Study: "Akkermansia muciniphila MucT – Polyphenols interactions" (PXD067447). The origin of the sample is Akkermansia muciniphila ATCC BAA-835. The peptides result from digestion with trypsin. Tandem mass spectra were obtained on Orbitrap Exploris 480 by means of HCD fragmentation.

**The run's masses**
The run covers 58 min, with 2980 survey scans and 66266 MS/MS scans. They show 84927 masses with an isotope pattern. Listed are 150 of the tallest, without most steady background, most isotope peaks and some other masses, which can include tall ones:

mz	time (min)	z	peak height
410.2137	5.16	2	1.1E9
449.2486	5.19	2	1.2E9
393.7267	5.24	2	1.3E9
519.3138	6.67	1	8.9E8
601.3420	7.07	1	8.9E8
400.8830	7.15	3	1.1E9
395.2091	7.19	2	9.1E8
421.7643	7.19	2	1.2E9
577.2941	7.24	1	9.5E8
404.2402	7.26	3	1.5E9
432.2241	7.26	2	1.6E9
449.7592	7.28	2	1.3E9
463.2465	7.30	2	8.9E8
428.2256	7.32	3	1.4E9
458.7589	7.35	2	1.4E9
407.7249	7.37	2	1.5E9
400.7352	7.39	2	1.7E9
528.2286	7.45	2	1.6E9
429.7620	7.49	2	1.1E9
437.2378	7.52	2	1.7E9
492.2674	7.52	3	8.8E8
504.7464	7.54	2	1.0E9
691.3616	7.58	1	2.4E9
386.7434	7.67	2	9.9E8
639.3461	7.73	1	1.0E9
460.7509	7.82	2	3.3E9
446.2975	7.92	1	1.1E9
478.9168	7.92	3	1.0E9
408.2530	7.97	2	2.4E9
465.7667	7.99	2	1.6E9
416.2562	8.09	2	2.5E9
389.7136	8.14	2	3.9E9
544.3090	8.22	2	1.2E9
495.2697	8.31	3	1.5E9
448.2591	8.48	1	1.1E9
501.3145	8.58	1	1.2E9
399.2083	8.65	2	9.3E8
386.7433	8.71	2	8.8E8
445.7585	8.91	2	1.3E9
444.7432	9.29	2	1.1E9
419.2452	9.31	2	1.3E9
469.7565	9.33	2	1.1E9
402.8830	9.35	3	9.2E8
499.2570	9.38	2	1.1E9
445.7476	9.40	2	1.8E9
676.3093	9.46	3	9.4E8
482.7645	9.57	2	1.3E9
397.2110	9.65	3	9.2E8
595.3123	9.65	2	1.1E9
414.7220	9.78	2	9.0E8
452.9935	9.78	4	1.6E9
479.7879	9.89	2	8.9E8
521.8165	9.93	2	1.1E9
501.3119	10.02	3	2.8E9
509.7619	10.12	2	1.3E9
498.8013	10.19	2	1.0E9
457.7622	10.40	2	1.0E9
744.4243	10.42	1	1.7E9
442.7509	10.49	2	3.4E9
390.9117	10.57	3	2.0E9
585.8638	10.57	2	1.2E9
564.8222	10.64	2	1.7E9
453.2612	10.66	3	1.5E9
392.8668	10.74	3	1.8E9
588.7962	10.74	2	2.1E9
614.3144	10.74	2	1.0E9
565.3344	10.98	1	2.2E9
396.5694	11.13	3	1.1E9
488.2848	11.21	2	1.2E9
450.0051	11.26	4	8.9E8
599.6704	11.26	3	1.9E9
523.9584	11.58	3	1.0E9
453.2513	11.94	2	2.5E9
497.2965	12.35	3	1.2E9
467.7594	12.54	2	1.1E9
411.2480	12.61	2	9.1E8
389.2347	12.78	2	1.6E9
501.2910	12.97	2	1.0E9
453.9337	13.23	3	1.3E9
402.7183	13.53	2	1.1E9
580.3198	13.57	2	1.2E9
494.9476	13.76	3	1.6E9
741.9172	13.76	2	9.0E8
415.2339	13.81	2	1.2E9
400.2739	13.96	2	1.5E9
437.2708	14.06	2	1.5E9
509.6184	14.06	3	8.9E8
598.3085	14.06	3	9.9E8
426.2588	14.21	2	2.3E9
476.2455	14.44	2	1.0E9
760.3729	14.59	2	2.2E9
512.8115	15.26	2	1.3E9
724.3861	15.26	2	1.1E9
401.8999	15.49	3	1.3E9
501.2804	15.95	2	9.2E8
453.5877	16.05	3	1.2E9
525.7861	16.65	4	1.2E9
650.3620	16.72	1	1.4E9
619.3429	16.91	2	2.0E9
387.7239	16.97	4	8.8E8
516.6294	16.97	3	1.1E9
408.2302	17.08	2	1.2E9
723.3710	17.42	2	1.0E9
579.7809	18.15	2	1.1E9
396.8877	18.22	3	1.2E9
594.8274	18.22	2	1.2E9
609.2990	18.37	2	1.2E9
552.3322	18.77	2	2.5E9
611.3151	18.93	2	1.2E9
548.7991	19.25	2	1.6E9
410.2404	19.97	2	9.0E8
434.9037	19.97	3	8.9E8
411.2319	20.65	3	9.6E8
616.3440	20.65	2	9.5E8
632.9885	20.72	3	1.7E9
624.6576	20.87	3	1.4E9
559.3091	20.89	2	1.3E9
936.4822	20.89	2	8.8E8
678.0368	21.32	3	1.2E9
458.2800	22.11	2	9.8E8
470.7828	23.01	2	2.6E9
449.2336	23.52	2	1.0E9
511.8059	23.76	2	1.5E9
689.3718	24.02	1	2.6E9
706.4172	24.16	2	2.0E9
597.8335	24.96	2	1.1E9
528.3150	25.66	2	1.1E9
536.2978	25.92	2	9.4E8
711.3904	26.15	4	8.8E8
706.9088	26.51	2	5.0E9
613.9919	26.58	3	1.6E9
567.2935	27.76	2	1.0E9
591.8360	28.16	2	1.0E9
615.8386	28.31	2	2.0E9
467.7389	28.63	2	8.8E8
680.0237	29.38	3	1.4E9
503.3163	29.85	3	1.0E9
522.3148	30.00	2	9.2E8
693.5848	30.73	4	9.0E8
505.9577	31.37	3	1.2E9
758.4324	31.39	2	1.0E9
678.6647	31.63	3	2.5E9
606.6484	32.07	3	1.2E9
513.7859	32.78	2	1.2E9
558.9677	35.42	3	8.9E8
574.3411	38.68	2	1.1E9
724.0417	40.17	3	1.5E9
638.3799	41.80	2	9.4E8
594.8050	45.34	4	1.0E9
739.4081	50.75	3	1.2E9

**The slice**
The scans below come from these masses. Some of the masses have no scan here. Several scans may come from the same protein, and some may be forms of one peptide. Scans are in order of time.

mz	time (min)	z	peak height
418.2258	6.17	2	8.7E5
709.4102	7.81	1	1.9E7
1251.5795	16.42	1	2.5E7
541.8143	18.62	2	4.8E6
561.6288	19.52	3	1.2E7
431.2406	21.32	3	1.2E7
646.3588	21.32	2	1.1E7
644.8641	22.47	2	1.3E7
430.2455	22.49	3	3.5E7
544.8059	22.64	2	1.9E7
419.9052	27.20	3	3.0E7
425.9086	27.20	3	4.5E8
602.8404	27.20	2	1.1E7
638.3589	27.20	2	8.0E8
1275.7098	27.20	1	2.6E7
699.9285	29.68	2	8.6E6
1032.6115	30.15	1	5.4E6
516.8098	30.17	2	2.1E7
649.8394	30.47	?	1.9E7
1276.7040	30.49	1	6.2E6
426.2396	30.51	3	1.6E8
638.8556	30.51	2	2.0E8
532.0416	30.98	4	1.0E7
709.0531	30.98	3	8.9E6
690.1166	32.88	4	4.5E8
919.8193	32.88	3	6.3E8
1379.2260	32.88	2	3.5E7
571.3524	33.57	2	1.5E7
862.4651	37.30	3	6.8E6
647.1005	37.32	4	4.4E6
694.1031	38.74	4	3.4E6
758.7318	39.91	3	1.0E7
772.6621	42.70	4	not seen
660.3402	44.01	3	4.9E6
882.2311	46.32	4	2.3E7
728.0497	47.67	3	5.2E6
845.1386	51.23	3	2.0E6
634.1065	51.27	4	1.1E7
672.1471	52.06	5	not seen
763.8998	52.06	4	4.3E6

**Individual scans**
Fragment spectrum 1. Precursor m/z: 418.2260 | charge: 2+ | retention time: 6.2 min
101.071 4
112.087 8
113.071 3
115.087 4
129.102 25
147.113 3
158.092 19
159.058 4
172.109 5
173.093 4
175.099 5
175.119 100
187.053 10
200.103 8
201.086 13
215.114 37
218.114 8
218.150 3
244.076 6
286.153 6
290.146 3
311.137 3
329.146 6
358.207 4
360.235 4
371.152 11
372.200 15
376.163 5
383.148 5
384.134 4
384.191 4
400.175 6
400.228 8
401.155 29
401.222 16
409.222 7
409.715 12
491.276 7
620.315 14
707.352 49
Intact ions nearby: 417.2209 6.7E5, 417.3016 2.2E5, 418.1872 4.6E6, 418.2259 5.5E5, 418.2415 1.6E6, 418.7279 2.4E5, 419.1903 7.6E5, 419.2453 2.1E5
Ion assignments:
175.119,y1 +R
360.235,y3 +GK
491.276,y4 +M
620.315,y5 +E
707.352,y6 +S
158.092,y1-NH3
409.222,prec-H2O^2
409.715,prec-NH3^2
112.087,immonium R-NH3
Best match: KSEMGKR (prob. 99%)

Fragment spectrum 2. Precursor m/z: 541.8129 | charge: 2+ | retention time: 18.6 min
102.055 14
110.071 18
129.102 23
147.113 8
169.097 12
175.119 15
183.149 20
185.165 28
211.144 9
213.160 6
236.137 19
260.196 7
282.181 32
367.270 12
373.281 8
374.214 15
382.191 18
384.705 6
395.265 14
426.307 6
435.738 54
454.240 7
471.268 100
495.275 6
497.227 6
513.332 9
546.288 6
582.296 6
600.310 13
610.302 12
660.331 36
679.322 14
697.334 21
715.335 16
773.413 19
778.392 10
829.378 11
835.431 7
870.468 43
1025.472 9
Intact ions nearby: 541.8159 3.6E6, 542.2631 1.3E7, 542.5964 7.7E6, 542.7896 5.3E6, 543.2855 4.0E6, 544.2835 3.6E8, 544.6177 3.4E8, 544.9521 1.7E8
Ion assignments:
147.113,y1 +K
546.288,y5
660.331,y6 +N
773.413,y7 +L
870.468,y8 +P
435.738,y8^2
213.160,b2 +VI
129.102,y1-H2O
185.165,a2
Best match: VIPLNGDQVK (prob. 99%)
Likely also present: IMHLDSVNDEPAQR, 3+, precursor 542.26. Ions: y1 175.119, y3 374.214, b3 382.191, y4 471.268, b4 495.275, y5 600.310, b5 610.302, b6 697.334, y6 715.335, y7 829.378, b9 1025.472

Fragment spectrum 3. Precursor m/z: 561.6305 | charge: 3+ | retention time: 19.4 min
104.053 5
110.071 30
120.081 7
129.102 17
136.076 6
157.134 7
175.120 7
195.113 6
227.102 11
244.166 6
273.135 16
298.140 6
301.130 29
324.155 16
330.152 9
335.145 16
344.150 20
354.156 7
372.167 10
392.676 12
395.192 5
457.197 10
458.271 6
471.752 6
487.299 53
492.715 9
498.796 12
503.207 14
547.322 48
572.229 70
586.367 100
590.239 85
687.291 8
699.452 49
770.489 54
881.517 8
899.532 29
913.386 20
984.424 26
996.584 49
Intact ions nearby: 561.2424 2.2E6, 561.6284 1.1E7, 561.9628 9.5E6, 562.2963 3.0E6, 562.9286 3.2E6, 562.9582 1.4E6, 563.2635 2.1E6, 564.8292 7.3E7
Ion assignments:
244.166,y2 +PK
487.299,y4 +SR
586.367,y5 +V
699.452,y6 +I
770.489,y7 +A
899.532,y8 +E
996.584,y9 +P
498.796,y9^2
547.322,y10^2 +P
301.130,b2 +HY
372.167,b3 +A
503.207,b4 +M
590.239,b5 +S
687.291,b6 +P
344.150,b6^2
392.676,b7^2 +P
913.386,b8 +E
457.197,b8^2
984.424,b9 +A
492.715,b9^2
129.102,y1-H2O
881.517,y8-H2O
354.156,b3-H2O
572.229,b5-H2O
335.145,b6-H2O^2
273.135,a2
195.113,internal PP
227.102,internal PE
298.140,internal PEA
324.155,internal PPE
395.192,internal PPEA
104.053,immonium M
110.071,immonium H
136.076,immonium Y
Best match: HYAMSPPEAIVSRPK (prob. 99%)

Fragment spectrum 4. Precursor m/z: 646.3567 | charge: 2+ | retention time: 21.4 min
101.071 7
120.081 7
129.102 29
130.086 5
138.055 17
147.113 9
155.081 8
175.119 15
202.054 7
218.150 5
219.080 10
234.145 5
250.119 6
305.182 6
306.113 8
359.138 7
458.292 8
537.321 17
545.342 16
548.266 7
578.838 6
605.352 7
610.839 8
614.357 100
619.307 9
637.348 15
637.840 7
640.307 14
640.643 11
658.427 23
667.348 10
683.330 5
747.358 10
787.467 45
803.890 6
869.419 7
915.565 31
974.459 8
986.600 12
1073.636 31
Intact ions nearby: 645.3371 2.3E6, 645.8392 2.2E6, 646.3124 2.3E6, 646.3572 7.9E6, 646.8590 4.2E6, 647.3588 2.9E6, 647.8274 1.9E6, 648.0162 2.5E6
Ion assignments:
175.119,y1 +R
545.342,y5
658.427,y6 +L
787.467,y7 +E
915.565,y8 +K
986.600,y9 +A
1073.636,y10 +S
537.321,y10^2
610.839,y11^2 +M[+15.9949]
219.080,b2 +AM[+15.9949]
306.113,b3 +S
578.838,y11-CH4SO^2
155.081,b2-CH4SO
359.138,b4-H2O
614.357,prec-CH4SO^2
637.348,prec-H2O^2
637.840,prec-NH3^2
Best match: AM[+15.9949]SAKELSALVR (prob. 99%)

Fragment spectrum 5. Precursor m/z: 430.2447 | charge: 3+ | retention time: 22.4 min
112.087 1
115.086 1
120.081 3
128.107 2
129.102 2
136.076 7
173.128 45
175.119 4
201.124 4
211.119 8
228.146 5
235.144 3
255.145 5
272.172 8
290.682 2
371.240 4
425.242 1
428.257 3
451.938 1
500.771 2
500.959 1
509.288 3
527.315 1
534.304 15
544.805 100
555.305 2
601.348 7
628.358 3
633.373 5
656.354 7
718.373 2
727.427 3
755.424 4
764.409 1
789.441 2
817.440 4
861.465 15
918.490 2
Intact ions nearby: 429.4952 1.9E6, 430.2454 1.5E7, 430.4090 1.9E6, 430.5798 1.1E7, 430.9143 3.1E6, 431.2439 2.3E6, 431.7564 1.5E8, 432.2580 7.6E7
Ion assignments:
175.119,y1 +R
272.172,y2 +P
371.240,y3 +V
534.304,y4 +Y
633.373,y5 +V
764.409,y6 +M
861.465,y7 +P
544.805,y9^2 +AR
601.348,y10^2 +I
201.124,b2 +SI
428.257,b4 +AR
656.354,b6 +PM
755.424,b7 +V
918.490,b8 +Y
255.145,y2-NH3
500.771,b9-NH3^2
173.128,a2
628.358,a6
727.427,a7
228.146,internal AR
112.087,immonium R-NH3
136.076,immonium Y
Best match: SIARPMVYVPR (prob. 99%)

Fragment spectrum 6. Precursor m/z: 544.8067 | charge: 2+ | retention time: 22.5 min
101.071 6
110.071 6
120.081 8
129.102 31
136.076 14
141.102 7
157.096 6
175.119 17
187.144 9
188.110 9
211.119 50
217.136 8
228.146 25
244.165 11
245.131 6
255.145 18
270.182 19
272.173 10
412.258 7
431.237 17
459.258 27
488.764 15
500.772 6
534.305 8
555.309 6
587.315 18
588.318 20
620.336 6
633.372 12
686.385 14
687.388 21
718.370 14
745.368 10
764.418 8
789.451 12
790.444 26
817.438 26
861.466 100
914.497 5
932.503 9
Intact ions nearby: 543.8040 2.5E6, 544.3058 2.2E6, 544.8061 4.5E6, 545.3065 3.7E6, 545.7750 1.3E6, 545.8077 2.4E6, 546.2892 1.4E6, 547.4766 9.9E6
Against scan 5, this peptide measures about 200.11 Da lighter. Recurring here: scan 5's y1, y2, y4, y5, y6 and y7. Shifted by that mass: scan 5's b4 to 228.146 (b2 here), b7 to 555.309 (b5 here), b8 to 718.370 (b6 here).
Ion assignments:
175.119,y1 +R
272.173,y2 +P
534.305,y4 +YV
633.372,y5 +V
764.418,y6 +M
861.466,y7 +P
431.237,y7^2
228.146,b2 +AR
555.309,b5 +PMV
718.370,b6 +Y
817.438,b7 +V
914.497,b8 +P
255.145,y2-NH3
500.772,y8-NH3^2
211.119,b2-NH3
789.451,a7
459.258,internal VYVP
136.076,immonium Y
Best match: ARPMVYVPR (prob. 99%)

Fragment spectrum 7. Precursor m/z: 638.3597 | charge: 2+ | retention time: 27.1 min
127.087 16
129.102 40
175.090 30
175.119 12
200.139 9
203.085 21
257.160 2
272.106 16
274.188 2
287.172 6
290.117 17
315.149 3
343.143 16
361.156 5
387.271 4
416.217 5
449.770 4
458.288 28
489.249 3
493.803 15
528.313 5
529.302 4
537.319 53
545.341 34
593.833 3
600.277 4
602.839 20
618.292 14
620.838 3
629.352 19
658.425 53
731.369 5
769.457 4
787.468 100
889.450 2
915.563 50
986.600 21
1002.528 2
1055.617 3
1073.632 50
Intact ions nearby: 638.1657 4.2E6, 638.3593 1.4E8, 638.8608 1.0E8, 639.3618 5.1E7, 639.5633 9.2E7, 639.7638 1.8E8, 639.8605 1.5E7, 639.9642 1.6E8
Against scan 4, this peptide measures about 15.99 Da lighter. The peaks in common include scan 4's y1, y5, y6, y7, y8, y9, y10 and y10^2. Shifted by that mass, divided by the ion's charge: scan 4's b2 to 203.085, b3 to 290.117, y11^2 to 602.839.
Ion assignments:
175.119,y1 +R
274.188,y2 +V
387.271,y3 +L
545.341,y5 +SA
658.425,y6 +L
787.468,y7 +E
915.563,y8 +K
458.288,y8^2
986.600,y9 +A
493.803,y9^2
1073.632,y10 +S
537.319,y10^2
602.839,y11^2 +M
203.085,b2 +AM
290.117,b3 +S
361.156,b4 +A
489.249,b5 +K
618.292,b6 +E
731.369,b7 +L
889.450,b9 +SA
1002.528,b10 +L
257.160,y2-NH3
528.313,y5-NH3
769.457,y7-H2O
449.770,y8-NH3^2
1055.617,y10-H2O
593.833,y11-H2O^2
272.106,b3-H2O
343.143,b4-H2O
600.277,b6-H2O
175.090,a2
629.352,prec-H2O^2
200.139,internal AK
287.172,internal SAK
416.217,internal SAKE
Best match: AMSAKELSALVR (prob. 99%)

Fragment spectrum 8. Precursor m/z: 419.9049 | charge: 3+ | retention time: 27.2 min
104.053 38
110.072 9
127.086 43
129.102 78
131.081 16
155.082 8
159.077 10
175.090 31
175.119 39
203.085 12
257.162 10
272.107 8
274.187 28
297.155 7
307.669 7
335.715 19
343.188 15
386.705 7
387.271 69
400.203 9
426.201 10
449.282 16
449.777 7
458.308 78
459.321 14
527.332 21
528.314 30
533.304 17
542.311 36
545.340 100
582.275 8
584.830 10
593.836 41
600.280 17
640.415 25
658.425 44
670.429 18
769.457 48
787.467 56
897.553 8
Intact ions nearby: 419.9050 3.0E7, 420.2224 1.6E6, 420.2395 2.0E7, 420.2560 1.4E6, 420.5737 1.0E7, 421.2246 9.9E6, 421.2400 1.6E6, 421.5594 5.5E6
Against scan 7, the neutral mass is about 18.01 Da lighter. Recurring here: that scan's b2, y1, y2, y3, y5 and y6. Shifted by that mass, divided by the ion's charge: that scan's b6 to 600.280, y7 to 769.457, y8 to 897.553, y8^2 to 449.282, y10^2 to 528.314.
Ion assignments:
175.119,y1 +R
274.187,y2 +V
387.271,y3 +L
458.308,y4 +A
545.340,y5 +S
658.425,y6 +L
769.457,y7 +E[-18.0106]
897.553,y8 +K
449.282,y8^2
528.314,y10^2 +SA
593.836,y11^2 +M
203.085,b2 +AM
600.280,b6
257.162,y2-NH3
527.332,y5-H2O
640.415,y6-H2O
584.830,y11-H2O^2
272.107,b3-H2O
582.275,b6-H2O
175.090,a2
131.081,internal SA-CO
159.077,internal SA
104.053,immonium M
Best match: AMSAKE[-18.0106]LSALVR (prob. 85%)

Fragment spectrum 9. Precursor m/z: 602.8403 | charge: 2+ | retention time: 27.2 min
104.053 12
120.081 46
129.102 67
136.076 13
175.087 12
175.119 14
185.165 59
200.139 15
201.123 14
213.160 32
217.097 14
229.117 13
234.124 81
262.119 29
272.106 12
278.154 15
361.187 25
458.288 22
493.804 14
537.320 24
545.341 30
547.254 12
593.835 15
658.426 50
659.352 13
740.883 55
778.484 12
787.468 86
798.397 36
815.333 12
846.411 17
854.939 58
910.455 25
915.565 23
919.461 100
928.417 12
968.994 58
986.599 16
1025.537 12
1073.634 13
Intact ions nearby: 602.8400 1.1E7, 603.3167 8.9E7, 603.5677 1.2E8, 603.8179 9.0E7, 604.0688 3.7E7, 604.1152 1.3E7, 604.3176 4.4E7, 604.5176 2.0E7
Relative to scan 7, the neutral mass is about 71.04 Da lighter. The two peak together, so the shorter may have broken off the longer in the ion source. The peaks in common include that scan's y6, y7, y8, y8^2, y9, y9^2, y10 and y10^2. Moved by the same mass: that scan's b6 to 547.254 (b5 here).
Ion assignments:
175.119,y1 +R
545.341,y5
658.426,y6 +L
787.468,y7 +E
915.565,y8 +K
458.288,y8^2
986.599,y9 +A
493.804,y9^2
1073.634,y10 +S
537.320,y10^2
547.254,b5
272.106,b3-H2O
262.119,a3
593.835,prec-H2O^2
104.053,immonium M
Best match: MSAKELSALVR (prob. 99%)

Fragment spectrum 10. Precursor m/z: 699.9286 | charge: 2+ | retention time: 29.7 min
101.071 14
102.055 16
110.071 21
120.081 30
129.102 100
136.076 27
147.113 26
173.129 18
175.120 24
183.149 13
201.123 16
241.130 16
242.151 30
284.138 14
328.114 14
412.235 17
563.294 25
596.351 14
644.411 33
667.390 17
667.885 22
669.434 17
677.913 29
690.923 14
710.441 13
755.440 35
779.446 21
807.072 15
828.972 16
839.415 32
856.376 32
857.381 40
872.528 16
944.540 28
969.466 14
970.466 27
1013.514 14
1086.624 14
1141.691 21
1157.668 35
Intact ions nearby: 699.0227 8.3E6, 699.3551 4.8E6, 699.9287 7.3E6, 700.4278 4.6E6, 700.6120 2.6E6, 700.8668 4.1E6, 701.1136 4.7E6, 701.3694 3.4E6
Ion assignments:
175.120,y1 +R
644.411,y6
872.528,y8 +ID
1141.691,y11 +VAV
755.440,b7
241.130,b2-NH3
690.923,prec-H2O^2
Best match: TRVAVIDVVALSR (prob. 90%)

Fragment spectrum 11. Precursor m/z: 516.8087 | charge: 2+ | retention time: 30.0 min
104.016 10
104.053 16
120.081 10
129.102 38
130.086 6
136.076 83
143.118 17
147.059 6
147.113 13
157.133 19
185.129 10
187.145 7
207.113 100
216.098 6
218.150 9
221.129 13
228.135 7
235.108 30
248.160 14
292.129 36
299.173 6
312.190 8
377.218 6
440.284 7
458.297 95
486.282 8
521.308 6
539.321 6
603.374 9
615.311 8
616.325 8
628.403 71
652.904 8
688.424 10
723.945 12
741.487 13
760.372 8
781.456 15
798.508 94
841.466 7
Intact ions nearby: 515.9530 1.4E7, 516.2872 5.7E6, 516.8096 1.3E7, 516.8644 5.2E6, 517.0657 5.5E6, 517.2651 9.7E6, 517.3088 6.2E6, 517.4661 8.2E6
Ion assignments:
147.113,y1 +K
248.160,y2 +T
458.297,y4 +PL
628.403,y6 +GL
741.487,y7 +I
798.508,y8 +G
235.108,b2 +AY
292.129,b3 +G
129.102,y1-H2O
130.086,y1-NH3
440.284,y4-H2O
207.113,a2
228.135,internal GIG
312.190,internal PLT
136.076,immonium Y
Best match: AYGIGLPLTK (prob. 99%)

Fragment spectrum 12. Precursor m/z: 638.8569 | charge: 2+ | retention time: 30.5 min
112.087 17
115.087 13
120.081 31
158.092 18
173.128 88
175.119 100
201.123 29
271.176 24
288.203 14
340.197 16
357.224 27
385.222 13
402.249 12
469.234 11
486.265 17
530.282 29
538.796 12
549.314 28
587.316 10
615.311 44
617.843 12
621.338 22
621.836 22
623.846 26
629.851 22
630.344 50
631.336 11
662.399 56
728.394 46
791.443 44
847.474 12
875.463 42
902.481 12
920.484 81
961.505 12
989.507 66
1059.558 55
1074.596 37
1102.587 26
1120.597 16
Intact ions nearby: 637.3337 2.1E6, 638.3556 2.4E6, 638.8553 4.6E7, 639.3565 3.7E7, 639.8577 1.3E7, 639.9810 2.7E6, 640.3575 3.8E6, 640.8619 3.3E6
Ion assignments:
175.119,y1 +R
288.203,y2 +L
402.249,y3 +N
549.314,y4 +F
662.399,y5 +L
791.443,y6 +E
920.484,y7 +E
538.796,y8^2 +R
201.123,b2 +SL
357.224,b3 +R
486.265,b4 +E
615.311,b5 +E
728.394,b6 +L
875.463,b7 +F
989.507,b8 +N
1102.587,b9 +L
158.092,y1-NH3
271.176,y2-NH3
385.222,y3-NH3
902.481,y7-H2O
1059.558,y8-NH3
530.282,y8-NH3^2
340.197,b3-NH3
173.128,a2
587.316,a5
961.505,a8
1074.596,a9
629.851,prec-H2O^2
630.344,prec-NH3^2
112.087,immonium R-NH3
120.081,immonium F
Best match: SLREELFNLR (prob. 99%)

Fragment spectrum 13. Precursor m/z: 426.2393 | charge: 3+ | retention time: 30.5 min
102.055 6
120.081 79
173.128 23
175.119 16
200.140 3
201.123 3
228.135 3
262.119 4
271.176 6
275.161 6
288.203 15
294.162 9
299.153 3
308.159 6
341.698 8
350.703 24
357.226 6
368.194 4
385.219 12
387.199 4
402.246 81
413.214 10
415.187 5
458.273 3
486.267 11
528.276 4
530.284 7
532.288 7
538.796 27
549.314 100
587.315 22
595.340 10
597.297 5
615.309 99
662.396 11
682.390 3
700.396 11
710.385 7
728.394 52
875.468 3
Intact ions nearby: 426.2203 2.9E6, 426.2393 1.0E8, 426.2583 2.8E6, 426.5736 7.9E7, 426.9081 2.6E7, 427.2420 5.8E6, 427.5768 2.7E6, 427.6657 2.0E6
The same neutral mass as scan 12, in a different charge state and at about the same time. Recurring here: scan 12's b6, b7, y1, y2, y3, y4, y5 and y8^2.
Ion assignments:
175.119,y1 +R
288.203,y2 +L
402.246,y3 +N
549.314,y4 +F
275.161,y4^2
662.396,y5 +L
538.796,y8^2 +REE
595.340,y9^2 +L
201.123,b2 +SL
357.226,b3 +R
486.267,b4 +E
615.309,b5 +E
308.159,b5^2
728.394,b6 +L
875.468,b7 +F
271.176,y2-NH3
385.219,y3-NH3
532.288,y4-NH3
530.284,y8-NH3^2
597.297,b5-H2O
299.153,b5-H2O^2
710.385,b6-H2O
173.128,a2
458.273,a4
587.315,a5
700.396,a6
200.140,internal NL-CO
228.135,internal NL
262.119,internal FN
528.276,internal LREE
102.055,immonium E
120.081,immonium F
Best match: SLREELFNLR (prob. 99%)

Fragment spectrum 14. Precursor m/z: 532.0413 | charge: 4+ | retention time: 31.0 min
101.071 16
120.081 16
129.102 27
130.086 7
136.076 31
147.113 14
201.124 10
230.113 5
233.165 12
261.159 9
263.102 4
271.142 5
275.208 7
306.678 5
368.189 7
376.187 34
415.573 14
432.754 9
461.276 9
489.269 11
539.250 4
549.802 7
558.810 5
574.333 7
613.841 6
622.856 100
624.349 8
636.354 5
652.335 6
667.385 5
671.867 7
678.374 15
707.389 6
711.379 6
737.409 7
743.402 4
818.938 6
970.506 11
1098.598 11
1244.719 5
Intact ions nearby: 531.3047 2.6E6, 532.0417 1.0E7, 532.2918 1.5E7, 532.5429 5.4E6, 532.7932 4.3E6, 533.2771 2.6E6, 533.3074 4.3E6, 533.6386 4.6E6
Ion assignments:
147.113,y1 +K
275.208,y2 +K
574.333,y9^2
622.856,y10^2 +P
415.573,y10^3
737.409,y12^2 +TQ
818.938,y13^2 +Y
261.159,b2 +IF
376.187,b3 +D
489.269,b4 +I
652.335,b5 +Y
129.102,y1-H2O
130.086,y1-NH3
678.374,y11-NH3^2
233.165,a2
461.276,a4
230.113,internal TQ
263.102,internal FD
539.250,internal FDIY
101.071,immonium Q
120.081,immonium F
136.076,immonium Y
Best match: IFDIYTQPMELRETIKK (prob. 99%)

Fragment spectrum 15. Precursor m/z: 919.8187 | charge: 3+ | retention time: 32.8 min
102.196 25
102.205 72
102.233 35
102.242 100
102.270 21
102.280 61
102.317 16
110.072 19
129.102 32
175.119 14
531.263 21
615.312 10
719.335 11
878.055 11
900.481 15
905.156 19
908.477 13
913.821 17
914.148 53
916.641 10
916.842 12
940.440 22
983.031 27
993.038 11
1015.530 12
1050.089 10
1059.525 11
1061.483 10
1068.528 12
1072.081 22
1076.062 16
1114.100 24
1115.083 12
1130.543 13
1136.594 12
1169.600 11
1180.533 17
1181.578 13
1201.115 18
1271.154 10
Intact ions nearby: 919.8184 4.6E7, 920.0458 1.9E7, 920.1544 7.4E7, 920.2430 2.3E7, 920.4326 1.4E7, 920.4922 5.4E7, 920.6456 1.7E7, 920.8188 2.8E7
Compared with scan 13, this peptide measures about 1480.74 Da heavier. Recurring here: scan 13's b5 and y1. Moved by the same mass, divided by the ion's charge: scan 13's y4^2 to 1015.530 (y17^2 here).
Ion assignments:
175.119,y1 +R
531.263,y4 +NNQ
1059.525,y9
1130.543,y10 +A
1015.530,y17^2
1072.081,y18^2 +L
1136.594,y19^2 +E
1201.115,y20^2 +E
615.312,b5
900.481,b15^2
993.038,b17^2 +GQ
1114.100,b19^2 +LE
913.821,prec-H2O^3
914.148,prec-NH3^3
Best match: SLREELFNLRLQQATGQLENNQR (prob. 90%)

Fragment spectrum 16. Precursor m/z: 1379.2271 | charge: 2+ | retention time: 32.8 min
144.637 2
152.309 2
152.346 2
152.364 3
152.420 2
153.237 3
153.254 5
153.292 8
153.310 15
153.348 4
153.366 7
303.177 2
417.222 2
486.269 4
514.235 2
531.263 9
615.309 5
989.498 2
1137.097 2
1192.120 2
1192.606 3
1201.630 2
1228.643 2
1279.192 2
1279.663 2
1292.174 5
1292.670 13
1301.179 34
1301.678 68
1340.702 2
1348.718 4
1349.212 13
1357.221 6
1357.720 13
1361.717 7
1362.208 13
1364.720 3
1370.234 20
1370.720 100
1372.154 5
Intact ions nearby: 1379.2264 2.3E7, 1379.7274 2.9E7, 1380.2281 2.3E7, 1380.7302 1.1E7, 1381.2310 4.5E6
Compared with scan 12, this peptide measures about 1480.74 Da heavier. Recurring here: that scan's b4, b5 and b8.
Ion assignments:
303.177,y2 +QR
417.222,y3 +N
531.263,y4 +N
486.269,b4
615.309,b5 +E
989.498,b8 +LFN
1292.174,b22^2
514.235,y4-NH3
1192.120,y20-H2O^2
1192.606,y20-NH3^2
1370.234,prec-H2O^2
1370.720,prec-NH3^2
1292.670,b22^2+i
Best match: SLREELFNLRLQQATGQLENNQR (prob. 90%)

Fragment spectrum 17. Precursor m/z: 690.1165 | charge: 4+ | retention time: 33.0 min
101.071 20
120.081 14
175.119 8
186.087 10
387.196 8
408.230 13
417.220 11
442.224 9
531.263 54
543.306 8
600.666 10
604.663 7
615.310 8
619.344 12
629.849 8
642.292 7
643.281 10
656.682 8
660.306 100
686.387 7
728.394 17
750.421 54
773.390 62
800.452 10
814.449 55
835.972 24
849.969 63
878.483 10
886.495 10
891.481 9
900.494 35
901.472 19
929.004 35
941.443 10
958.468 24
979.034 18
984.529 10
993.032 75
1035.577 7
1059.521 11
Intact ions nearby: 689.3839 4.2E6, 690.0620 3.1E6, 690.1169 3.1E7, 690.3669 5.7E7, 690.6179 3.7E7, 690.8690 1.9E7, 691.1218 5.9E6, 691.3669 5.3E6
Same neutral mass as scan 15, at another charge and at about the same time. The peaks in common include that scan's b5, b15^2, b17^2, y1, y4 and y9.
Ion assignments:
175.119,y1 +R
417.220,y3 +NQ
531.263,y4 +N
660.306,y5 +E
773.390,y6 +L
387.196,y6^2
958.468,y8 +GQ
1059.521,y9 +T
615.310,b5
728.394,b6 +L
629.849,b10^2
686.387,b11^2 +L
750.421,b12^2 +Q
814.449,b13^2 +Q
543.306,b13^3
849.969,b14^2 +A
900.494,b15^2 +T
600.666,b15^3
929.004,b16^2 +G
993.032,b17^2 +Q
642.292,y5-H2O
643.281,y5-NH3
442.224,y7-H2O^2
941.443,y8-NH3
891.481,b15-H2O^2
186.087,internal GQ
101.071,immonium Q
120.081,immonium F
Best match: SLREELFNLRLQQATGQLENNQR (prob. 99%)

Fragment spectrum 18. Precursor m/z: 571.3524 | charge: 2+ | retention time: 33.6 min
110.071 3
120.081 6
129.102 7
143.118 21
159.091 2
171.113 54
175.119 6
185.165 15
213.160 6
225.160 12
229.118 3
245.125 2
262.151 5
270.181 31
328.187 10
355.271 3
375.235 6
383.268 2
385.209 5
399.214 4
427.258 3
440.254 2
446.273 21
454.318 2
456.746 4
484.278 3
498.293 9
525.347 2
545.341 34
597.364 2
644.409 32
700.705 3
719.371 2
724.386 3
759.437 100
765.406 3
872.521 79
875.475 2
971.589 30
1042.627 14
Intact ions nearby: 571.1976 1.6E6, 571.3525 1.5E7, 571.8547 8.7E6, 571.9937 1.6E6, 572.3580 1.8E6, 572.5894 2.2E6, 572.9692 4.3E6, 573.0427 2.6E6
Relative to scan 10, the neutral mass is about 257.15 Da lighter. Recurring here: scan 10's y1, y6 and y8. Moved by the same mass: that scan's b7 to 498.293 (b5 here).
Ion assignments:
175.119,y1 +R
262.151,y2 +S
375.235,y3 +L
446.273,y4 +A
545.341,y5 +V
644.409,y6 +V
759.437,y7 +D
872.521,y8 +I
971.589,y9 +V
1042.627,y10 +A
171.113,b2 +VA
270.181,b3 +V
383.268,b4 +I
498.293,b5 +D
597.364,b6 +V
245.125,y2-NH3
143.118,a2
355.271,a4
185.165,internal VI-CO
213.160,internal VI
229.118,internal ID
328.187,internal VID
385.209,internal DVVA
427.258,internal VIDV
Best match: VAVIDVVALSR (prob. 99%)

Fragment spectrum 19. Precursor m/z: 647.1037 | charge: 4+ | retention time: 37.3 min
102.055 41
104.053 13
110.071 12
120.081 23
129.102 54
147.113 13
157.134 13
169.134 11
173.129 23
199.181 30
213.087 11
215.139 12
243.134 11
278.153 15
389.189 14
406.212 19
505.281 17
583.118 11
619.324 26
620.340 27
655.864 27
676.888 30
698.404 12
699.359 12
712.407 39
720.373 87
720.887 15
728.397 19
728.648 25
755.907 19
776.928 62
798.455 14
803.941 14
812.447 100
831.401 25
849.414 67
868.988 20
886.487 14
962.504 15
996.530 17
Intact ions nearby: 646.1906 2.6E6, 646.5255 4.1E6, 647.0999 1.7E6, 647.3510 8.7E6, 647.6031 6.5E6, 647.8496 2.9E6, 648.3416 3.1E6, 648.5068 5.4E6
Ion assignments:
147.113,y1 +K
278.153,y2 +M
406.212,y3 +Q
505.281,y4 +V
619.324,y5 +N
720.373,y6 +T
849.414,y7 +E
962.504,y8 +L
620.340,b10^2
676.888,b11^2 +I
712.407,b12^2 +A
776.928,b13^2 +E
812.447,b14^2 +A
868.988,b15^2 +L
129.102,y1-H2O
389.189,y3-NH3
831.401,y7-H2O
803.941,b14-NH3^2
199.181,a2
215.139,internal EI-CO
243.134,internal EI
102.055,immonium E
104.053,immonium M
110.071,immonium H
120.081,immonium F
Best match: LISHRFKLDEIAEALETNVQMK (prob. 99%)

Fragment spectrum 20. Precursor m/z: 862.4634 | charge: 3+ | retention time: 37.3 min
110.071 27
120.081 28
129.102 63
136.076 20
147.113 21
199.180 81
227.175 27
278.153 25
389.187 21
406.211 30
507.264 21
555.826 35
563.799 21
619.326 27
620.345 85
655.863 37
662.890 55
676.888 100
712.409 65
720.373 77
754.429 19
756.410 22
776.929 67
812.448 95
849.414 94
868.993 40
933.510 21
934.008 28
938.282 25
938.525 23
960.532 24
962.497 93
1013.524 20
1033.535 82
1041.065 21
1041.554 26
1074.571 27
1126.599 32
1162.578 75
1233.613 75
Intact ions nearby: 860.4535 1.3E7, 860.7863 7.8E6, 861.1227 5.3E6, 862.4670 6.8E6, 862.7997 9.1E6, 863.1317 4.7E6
Same neutral mass as scan 19, at another charge and at about the same time. Recurring here: scan 19's b15^2, y1, y2, y3, y5, y6, y7 and y8.
Ion assignments:
147.113,y1 +K
278.153,y2 +M
406.211,y3 +Q
619.326,y5 +NV
720.373,y6 +T
849.414,y7 +E
962.497,y8 +L
1033.535,y9 +A
1162.578,y10 +E
1233.613,y11 +A
227.175,b2 +LI
754.429,b6
555.826,b9^2 +KLD
620.345,b10^2 +E
676.888,b11^2 +I
712.409,b12^2 +A
776.929,b13^2 +E
812.448,b14^2 +A
868.993,b15^2 +L
933.510,b16^2 +E
1041.065,b18^2 +TN
129.102,y1-H2O
389.187,y3-NH3
199.180,a2
110.071,immonium H
120.081,immonium F
934.008,b16^2+i
Best match: LISHRFKLDEIAEALETNVQMK (prob. 99%)

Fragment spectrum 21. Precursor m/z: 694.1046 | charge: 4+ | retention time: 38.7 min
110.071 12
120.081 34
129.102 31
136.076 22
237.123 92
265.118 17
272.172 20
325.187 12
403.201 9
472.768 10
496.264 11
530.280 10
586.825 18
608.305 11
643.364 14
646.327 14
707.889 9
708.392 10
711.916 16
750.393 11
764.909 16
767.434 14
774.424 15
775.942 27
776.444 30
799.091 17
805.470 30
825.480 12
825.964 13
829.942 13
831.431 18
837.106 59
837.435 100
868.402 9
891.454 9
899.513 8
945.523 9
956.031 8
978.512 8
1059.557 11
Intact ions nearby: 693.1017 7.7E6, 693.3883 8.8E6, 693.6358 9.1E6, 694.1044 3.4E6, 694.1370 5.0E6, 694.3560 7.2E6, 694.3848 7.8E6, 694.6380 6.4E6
Ion assignments:
403.201,y4
646.327,y6 +KD
774.424,y7 +K
472.768,y9^2 +AV
1059.557,y10 +D
530.280,y10^2
586.825,y11^2 +L
643.364,y12^2 +L
707.889,y13^2 +E
764.909,y14^2 +N
799.091,y21^3
837.106,y22^3 +N
891.454,y23^3 +Y
265.118,b2 +TY
237.123,a2
120.081,immonium F
136.076,immonium Y
708.392,y13^2+i
837.435,y22^3+i
Best match: TYNFTRYADLNELLDAVKKDNGGR (prob. 99%)

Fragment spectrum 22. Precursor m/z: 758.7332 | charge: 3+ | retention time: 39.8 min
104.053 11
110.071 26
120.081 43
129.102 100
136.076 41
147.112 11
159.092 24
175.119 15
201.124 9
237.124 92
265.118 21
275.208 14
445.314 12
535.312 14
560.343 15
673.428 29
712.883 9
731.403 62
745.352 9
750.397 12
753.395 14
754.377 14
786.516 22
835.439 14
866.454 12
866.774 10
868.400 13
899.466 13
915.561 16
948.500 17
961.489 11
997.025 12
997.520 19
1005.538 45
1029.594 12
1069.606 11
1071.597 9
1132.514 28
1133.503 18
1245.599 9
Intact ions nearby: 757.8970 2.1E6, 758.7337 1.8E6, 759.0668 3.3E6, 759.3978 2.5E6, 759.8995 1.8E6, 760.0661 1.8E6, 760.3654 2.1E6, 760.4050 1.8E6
Relative to scan 21, this peptide measures about 499.21 Da lighter. The peaks in common include that scan's b2. Shifted by that mass: scan 21's y6 to 147.112 (y1 here), y7 to 275.208 (y2 here), y10 to 560.343 (y5 here).
Ion assignments:
147.112,y1 +K
275.208,y2 +K
445.314,y4 +AV
560.343,y5 +D
673.428,y6 +L
786.516,y7 +L
915.561,y8 +E
1029.594,y9 +N
948.500,y16^2
1005.538,y17^2 +N
265.118,b2 +TY
1132.514,b9
1245.599,b10 +L
129.102,y1-H2O
866.454,y15-NH3^2
997.025,y17-NH3^2
237.124,a2
120.081,immonium F
136.076,immonium Y
997.520,y17-NH3^2+i
Best match: TYNFTRYADLNELLDAVKK (prob. 99%)

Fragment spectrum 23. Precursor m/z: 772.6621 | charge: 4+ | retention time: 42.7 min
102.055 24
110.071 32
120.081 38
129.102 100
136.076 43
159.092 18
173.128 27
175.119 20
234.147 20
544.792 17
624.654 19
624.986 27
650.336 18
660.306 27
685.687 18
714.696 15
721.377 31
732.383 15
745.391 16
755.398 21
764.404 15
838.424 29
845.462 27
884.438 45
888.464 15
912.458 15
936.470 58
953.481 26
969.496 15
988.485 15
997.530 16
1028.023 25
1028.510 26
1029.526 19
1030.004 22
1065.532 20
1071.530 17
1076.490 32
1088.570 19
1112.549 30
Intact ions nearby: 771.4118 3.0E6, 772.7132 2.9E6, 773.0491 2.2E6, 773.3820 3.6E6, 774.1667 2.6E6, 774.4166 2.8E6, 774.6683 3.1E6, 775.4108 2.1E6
Ion assignments: none made
Best match: no confident match
Several fragments fit a peptide of similar m/z: SSSPAMRDMLKDLYASISESK, 3+, precursor 772.71. Ions: y2 234.147, y6 650.336, y7 721.377, y8 884.438, b10 1076.490, y10 1112.549

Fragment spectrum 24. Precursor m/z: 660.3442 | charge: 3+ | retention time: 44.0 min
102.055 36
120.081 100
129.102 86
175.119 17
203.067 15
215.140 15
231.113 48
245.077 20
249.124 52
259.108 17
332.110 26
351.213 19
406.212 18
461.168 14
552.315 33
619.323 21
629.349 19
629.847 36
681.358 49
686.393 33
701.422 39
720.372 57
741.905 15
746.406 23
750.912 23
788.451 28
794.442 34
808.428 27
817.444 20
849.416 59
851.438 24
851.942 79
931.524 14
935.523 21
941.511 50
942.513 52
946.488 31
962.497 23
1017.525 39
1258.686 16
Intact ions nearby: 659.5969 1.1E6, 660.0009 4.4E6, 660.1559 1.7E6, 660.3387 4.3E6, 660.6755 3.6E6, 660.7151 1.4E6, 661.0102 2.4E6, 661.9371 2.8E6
Compared with scan 20, this peptide measures about 606.36 Da lighter. Shared peaks include that scan's y3, y5, y6, y7 and y8.
Ion assignments:
406.212,y3 +QMK
619.323,y5 +NV
720.372,y6 +T
849.416,y7 +E
962.497,y8 +L
746.406,b6
817.444,b7 +A
946.488,b8 +E
1017.525,b9 +A
851.438,b15^2
129.102,y1-H2O
102.055,immonium E
120.081,immonium F
Best match: FKLDEIAEALETNVQMK (prob. 99%)

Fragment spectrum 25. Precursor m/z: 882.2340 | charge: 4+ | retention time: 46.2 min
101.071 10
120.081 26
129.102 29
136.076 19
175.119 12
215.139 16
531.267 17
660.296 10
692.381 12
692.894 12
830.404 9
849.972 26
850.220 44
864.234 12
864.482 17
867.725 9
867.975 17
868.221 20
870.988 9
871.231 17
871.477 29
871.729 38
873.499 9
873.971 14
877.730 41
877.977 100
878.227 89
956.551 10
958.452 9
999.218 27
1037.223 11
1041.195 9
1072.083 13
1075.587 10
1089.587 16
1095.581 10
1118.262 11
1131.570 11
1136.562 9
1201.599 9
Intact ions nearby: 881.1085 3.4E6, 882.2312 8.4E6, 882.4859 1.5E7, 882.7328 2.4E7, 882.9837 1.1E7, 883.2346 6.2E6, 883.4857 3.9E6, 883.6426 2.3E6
Compared with scan 17, this peptide measures about 768.47 Da heavier. The peaks in common include that scan's y1, y4, y5 and y8.
Ion assignments:
175.119,y1 +R
531.267,y4 +NNQ
660.296,y5 +E
958.452,y8 +GQL
1072.083,y18^2
692.381,b12^2
999.218,b26^3
1037.223,b27^3 +N
215.139,a2
877.730,prec-H2O^4
877.977,prec-NH3^4
101.071,immonium Q
120.081,immonium F
878.227,prec-NH3^4+i
Best match: ELSALVRSLREELFNLRLQQATGQLENNQR (prob. 60%)

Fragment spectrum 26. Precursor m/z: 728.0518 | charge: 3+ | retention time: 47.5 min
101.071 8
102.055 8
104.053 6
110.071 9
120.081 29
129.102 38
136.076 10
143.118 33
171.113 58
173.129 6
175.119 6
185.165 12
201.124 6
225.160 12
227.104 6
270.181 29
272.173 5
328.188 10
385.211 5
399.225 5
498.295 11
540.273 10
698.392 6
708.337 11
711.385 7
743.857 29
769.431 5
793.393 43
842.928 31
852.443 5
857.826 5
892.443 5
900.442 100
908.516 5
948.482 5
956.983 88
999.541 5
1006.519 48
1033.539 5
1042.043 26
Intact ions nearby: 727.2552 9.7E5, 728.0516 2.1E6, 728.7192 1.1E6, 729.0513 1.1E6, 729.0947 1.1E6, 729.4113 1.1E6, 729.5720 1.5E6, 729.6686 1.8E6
Against scan 18, the neutral mass is about 1040.44 Da heavier. The peaks in common include scan 18's b2, b3, b5 and y1.
Ion assignments:
175.119,y1 +R
272.173,y2 +P
540.273,y4 +HM
708.337,y11^2
743.857,y12^2 +A
793.393,y13^2 +V
842.928,y14^2 +V
900.442,y15^2 +D
956.983,y16^2 +I
1006.519,y17^2 +V
1042.043,y18^2 +A
171.113,b2 +VA
270.181,b3 +V
498.295,b5 +ID
143.118,a2
173.129,internal LS-CO
201.124,internal LS
328.188,internal VID
385.211,internal DVVA
399.225,internal AVID
101.071,immonium Q
102.055,immonium E
104.053,immonium M
110.071,immonium H
Best match: VAVIDVVALSRQMMEHMPR (prob. 99%)

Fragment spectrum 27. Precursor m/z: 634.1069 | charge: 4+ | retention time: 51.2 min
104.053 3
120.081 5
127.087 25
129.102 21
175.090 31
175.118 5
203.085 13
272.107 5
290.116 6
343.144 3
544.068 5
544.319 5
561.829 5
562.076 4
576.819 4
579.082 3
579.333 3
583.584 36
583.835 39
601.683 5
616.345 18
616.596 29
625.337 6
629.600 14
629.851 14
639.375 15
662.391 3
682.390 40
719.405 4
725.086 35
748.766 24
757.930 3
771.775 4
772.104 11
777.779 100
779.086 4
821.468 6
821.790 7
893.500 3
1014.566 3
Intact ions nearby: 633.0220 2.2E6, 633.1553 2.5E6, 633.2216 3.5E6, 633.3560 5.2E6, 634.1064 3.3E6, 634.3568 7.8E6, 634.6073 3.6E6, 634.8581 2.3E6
Relative to scan 7, this peptide measures about 1257.69 Da heavier. Shared peaks include scan 7's b2, b3 and y1.
Ion assignments:
175.118,y1 +R
662.391,y5
601.683,y15^3
639.375,y16^3 +L
682.390,y17^3 +E
725.086,y18^3 +K
748.766,y19^3 +A
561.829,y19^4
777.779,y20^3 +S
583.584,y20^4
821.468,y21^3 +M
616.345,y21^4
203.085,b2 +AM
290.116,b3 +S
757.930,y12-NH3^2
893.500,y15-NH3^2
1014.566,y17-NH3^2
272.107,b3-H2O
343.144,b4-H2O
175.090,a2
629.600,prec-H2O^4
629.851,prec-NH3^4
104.053,immonium M
120.081,immonium F
562.076,y19^4+i
583.835,y20^4+i
616.596,y21^4+i
Best match: AMSAKELSALVRSLREELFNLR (prob. 90%)

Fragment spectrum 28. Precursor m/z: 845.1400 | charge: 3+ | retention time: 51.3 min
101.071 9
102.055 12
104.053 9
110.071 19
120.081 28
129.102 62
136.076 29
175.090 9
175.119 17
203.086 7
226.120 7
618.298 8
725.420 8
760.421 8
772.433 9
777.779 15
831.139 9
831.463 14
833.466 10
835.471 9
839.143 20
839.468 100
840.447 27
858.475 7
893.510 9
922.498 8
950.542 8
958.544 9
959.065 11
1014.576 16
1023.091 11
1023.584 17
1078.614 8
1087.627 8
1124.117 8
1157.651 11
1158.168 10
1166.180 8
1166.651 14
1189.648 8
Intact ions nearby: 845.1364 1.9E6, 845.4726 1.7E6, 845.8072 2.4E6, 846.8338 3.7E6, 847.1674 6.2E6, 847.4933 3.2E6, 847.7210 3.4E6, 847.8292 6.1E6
Same neutral mass as scan 27, at another charge and at about the same time. The peaks in common include scan 27's b2, y1 and y20^3.
Ion assignments:
175.119,y1 +R
1189.648,y9
958.544,y16^2
1023.091,y17^2 +E
1166.180,y20^2 +SAK
777.779,y20^3
203.086,b2 +AM
618.298,b6
893.510,y15-NH3^2
1014.576,y17-NH3^2
1078.614,y18-NH3^2
1157.651,y20-NH3^2
175.090,a2
839.143,prec-H2O^3
839.468,prec-NH3^3
102.055,immonium E
104.053,immonium M
120.081,immonium F
1023.584,y17^2+i
Best match: AMSAKELSALVRSLREELFNLR (prob. 60%)

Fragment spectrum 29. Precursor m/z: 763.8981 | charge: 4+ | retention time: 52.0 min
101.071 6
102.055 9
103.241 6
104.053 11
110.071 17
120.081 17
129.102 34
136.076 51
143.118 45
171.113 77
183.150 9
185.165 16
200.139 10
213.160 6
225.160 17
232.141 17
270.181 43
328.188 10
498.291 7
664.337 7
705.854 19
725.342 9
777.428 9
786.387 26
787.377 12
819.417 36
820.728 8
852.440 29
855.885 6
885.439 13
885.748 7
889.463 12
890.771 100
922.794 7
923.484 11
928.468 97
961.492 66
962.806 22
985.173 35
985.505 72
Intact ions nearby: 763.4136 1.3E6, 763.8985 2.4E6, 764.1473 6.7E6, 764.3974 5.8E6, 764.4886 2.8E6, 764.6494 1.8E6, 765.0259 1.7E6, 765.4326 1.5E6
Relative to scan 26, the neutral mass is about 870.43 Da heavier. Recurring here: that scan's b2, b3 and b5.
Ion assignments:
232.141,y2 +GR
889.463,y8
705.854,y12^2
786.387,y20^3
819.417,y21^3 +V
852.440,y22^3 +V
890.771,y23^3 +D
928.468,y24^3 +I
961.492,y25^3 +V
985.173,y26^3 +A
171.113,b2 +VA
270.181,b3 +V
498.291,b5 +ID
143.118,a2
185.165,internal VI-CO
213.160,internal VI
328.188,internal VID
101.071,immonium Q
102.055,immonium E
104.053,immonium M
110.071,immonium H
985.505,y26^3+i
Best match: VAVIDVVALSRQMMEHMPRLSAWAEGR (prob. 90%)

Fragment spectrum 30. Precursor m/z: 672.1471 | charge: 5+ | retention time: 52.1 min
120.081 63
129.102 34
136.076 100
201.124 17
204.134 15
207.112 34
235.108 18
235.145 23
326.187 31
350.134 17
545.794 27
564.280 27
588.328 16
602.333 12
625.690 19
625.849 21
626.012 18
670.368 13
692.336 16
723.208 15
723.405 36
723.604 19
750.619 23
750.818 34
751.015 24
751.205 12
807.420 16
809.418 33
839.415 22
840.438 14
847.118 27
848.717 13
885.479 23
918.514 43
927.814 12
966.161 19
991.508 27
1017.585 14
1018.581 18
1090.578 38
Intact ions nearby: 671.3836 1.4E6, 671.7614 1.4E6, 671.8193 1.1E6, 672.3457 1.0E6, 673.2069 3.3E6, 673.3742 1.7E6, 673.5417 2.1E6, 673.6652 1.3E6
Ion assignments:
204.134,y2 +GK
564.280,y6
692.336,y7 +Q
839.415,y8 +F
235.108,b2 +YA
350.134,b3 +D
966.161,b26^3
129.102,y1-H2O
207.112,a2
120.081,immonium F
136.076,immonium Y
Best match: YADLNELLDAVKKDNGGRLADFVFQCTGVGK (prob. 60%)

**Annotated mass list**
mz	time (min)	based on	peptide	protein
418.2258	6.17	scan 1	KSEMGKR	Uncharacterized protein (B2UL04)
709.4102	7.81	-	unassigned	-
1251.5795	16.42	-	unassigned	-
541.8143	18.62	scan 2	VIPLNGDQVK	Type I phosphodiesterase/nucleotide pyrophosphatase (B2UNC3)
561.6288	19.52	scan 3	HYAMSPPEAIVSRPK	Uncharacterized protein (B2UL04)
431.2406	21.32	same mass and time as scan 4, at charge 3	AM[+15.9949]SAKELSALVR	rpmC
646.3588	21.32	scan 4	AM[+15.9949]SAKELSALVR	rpmC
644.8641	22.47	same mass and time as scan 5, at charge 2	SIARPMVYVPR	Uncharacterized protein (B2UL04)
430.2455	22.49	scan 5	SIARPMVYVPR	Uncharacterized protein (B2UL04)
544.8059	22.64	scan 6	ARPMVYVPR	Uncharacterized protein (B2UL04)
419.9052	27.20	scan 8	AMSAKE[-18.0106]LSALVR	rpmC
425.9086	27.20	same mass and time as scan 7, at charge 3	AMSAKELSALVR	rpmC
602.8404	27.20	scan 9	MSAKELSALVR	rpmC
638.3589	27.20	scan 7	AMSAKELSALVR	rpmC
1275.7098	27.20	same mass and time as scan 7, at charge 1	AMSAKELSALVR	rpmC
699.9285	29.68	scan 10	TRVAVIDVVALSR	Type I phosphodiesterase/nucleotide pyrophosphatase (B2UNC3)
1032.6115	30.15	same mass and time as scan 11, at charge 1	AYGIGLPLTK	Alcohol dehydrogenase zinc-binding domain protein (B2UPP7)
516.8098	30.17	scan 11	AYGIGLPLTK	Alcohol dehydrogenase zinc-binding domain protein (B2UPP7)
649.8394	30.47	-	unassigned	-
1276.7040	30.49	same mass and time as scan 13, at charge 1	SLREELFNLR	rpmC
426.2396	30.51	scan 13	SLREELFNLR	rpmC
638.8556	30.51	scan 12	SLREELFNLR	rpmC
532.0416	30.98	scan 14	IFDIYTQPMELRETIKK	Type I phosphodiesterase/nucleotide pyrophosphatase (B2UNC3)
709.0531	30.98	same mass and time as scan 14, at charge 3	IFDIYTQPMELRETIKK	Type I phosphodiesterase/nucleotide pyrophosphatase (B2UNC3)
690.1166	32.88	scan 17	SLREELFNLRLQQATGQLENNQR	rpmC
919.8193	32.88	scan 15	SLREELFNLRLQQATGQLENNQR	rpmC
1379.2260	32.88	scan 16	SLREELFNLRLQQATGQLENNQR	rpmC
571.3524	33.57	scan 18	VAVIDVVALSR	Type I phosphodiesterase/nucleotide pyrophosphatase (B2UNC3)
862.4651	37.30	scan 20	LISHRFKLDEIAEALETNVQMK	Alcohol dehydrogenase zinc-binding domain protein (B2UPP7)
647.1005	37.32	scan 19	LISHRFKLDEIAEALETNVQMK	Alcohol dehydrogenase zinc-binding domain protein (B2UPP7)
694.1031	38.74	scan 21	TYNFTRYADLNELLDAVKKDNGGR	Alcohol dehydrogenase zinc-binding domain protein (B2UPP7)
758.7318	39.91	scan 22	TYNFTRYADLNELLDAVKK	Alcohol dehydrogenase zinc-binding domain protein (B2UPP7)
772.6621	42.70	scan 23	unassigned	-
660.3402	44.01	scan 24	FKLDEIAEALETNVQMK	Alcohol dehydrogenase zinc-binding domain protein (B2UPP7)
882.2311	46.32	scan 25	ELSALVRSLREELFNLRLQQATGQLENNQR (uncertain)	rpmC, if the peptide is right
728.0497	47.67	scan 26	VAVIDVVALSRQMMEHMPR	Type I phosphodiesterase/nucleotide pyrophosphatase (B2UNC3)
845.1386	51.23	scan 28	AMSAKELSALVRSLREELFNLR (uncertain)	rpmC, if the peptide is right
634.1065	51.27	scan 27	AMSAKELSALVRSLREELFNLR	rpmC
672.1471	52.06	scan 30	YADLNELLDAVKKDNGGRLADFVFQCTGVGK (uncertain)	Alcohol dehydrogenase zinc-binding domain protein (B2UPP7), if the peptide is right
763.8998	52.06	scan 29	VAVIDVVALSRQMMEHMPRLSAWAEGR	Type I phosphodiesterase/nucleotide pyrophosphatase (B2UNC3)

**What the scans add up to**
- Scans 1, 3, 5 and 6: 4 peptides of Uncharacterized protein (Amuc_1455, B2UL04). These scans cover residues 139-153 and 255-272 of its 337 residues.
- Scans 2, 10, 14, 18, 26 and 29: 6 peptides of Type I phosphodiesterase/nucleotide pyrophosphatase (Amuc_0396, B2UNC3). These scans cover residues 18-46, 149-165 and 420-429 of its 471 residues.
- Scans 4, 7, 8, 9, 12, 13, 15, 16, 17 and 27: 5 peptides of Large ribosomal subunit protein uL29 (rpmC, B2UMT1). These scans cover residues 12-46 of its 67 residues. Scans 25 and 28 may belong here too.
- Scans 11, 19, 20, 21, 22 and 24: 5 peptides of Alcohol dehydrogenase zinc-binding domain protein (Amuc_2116, B2UPP7). These scans cover residues 229-252 and 328-359 of its 373 residues. Scan 30 may belong here too.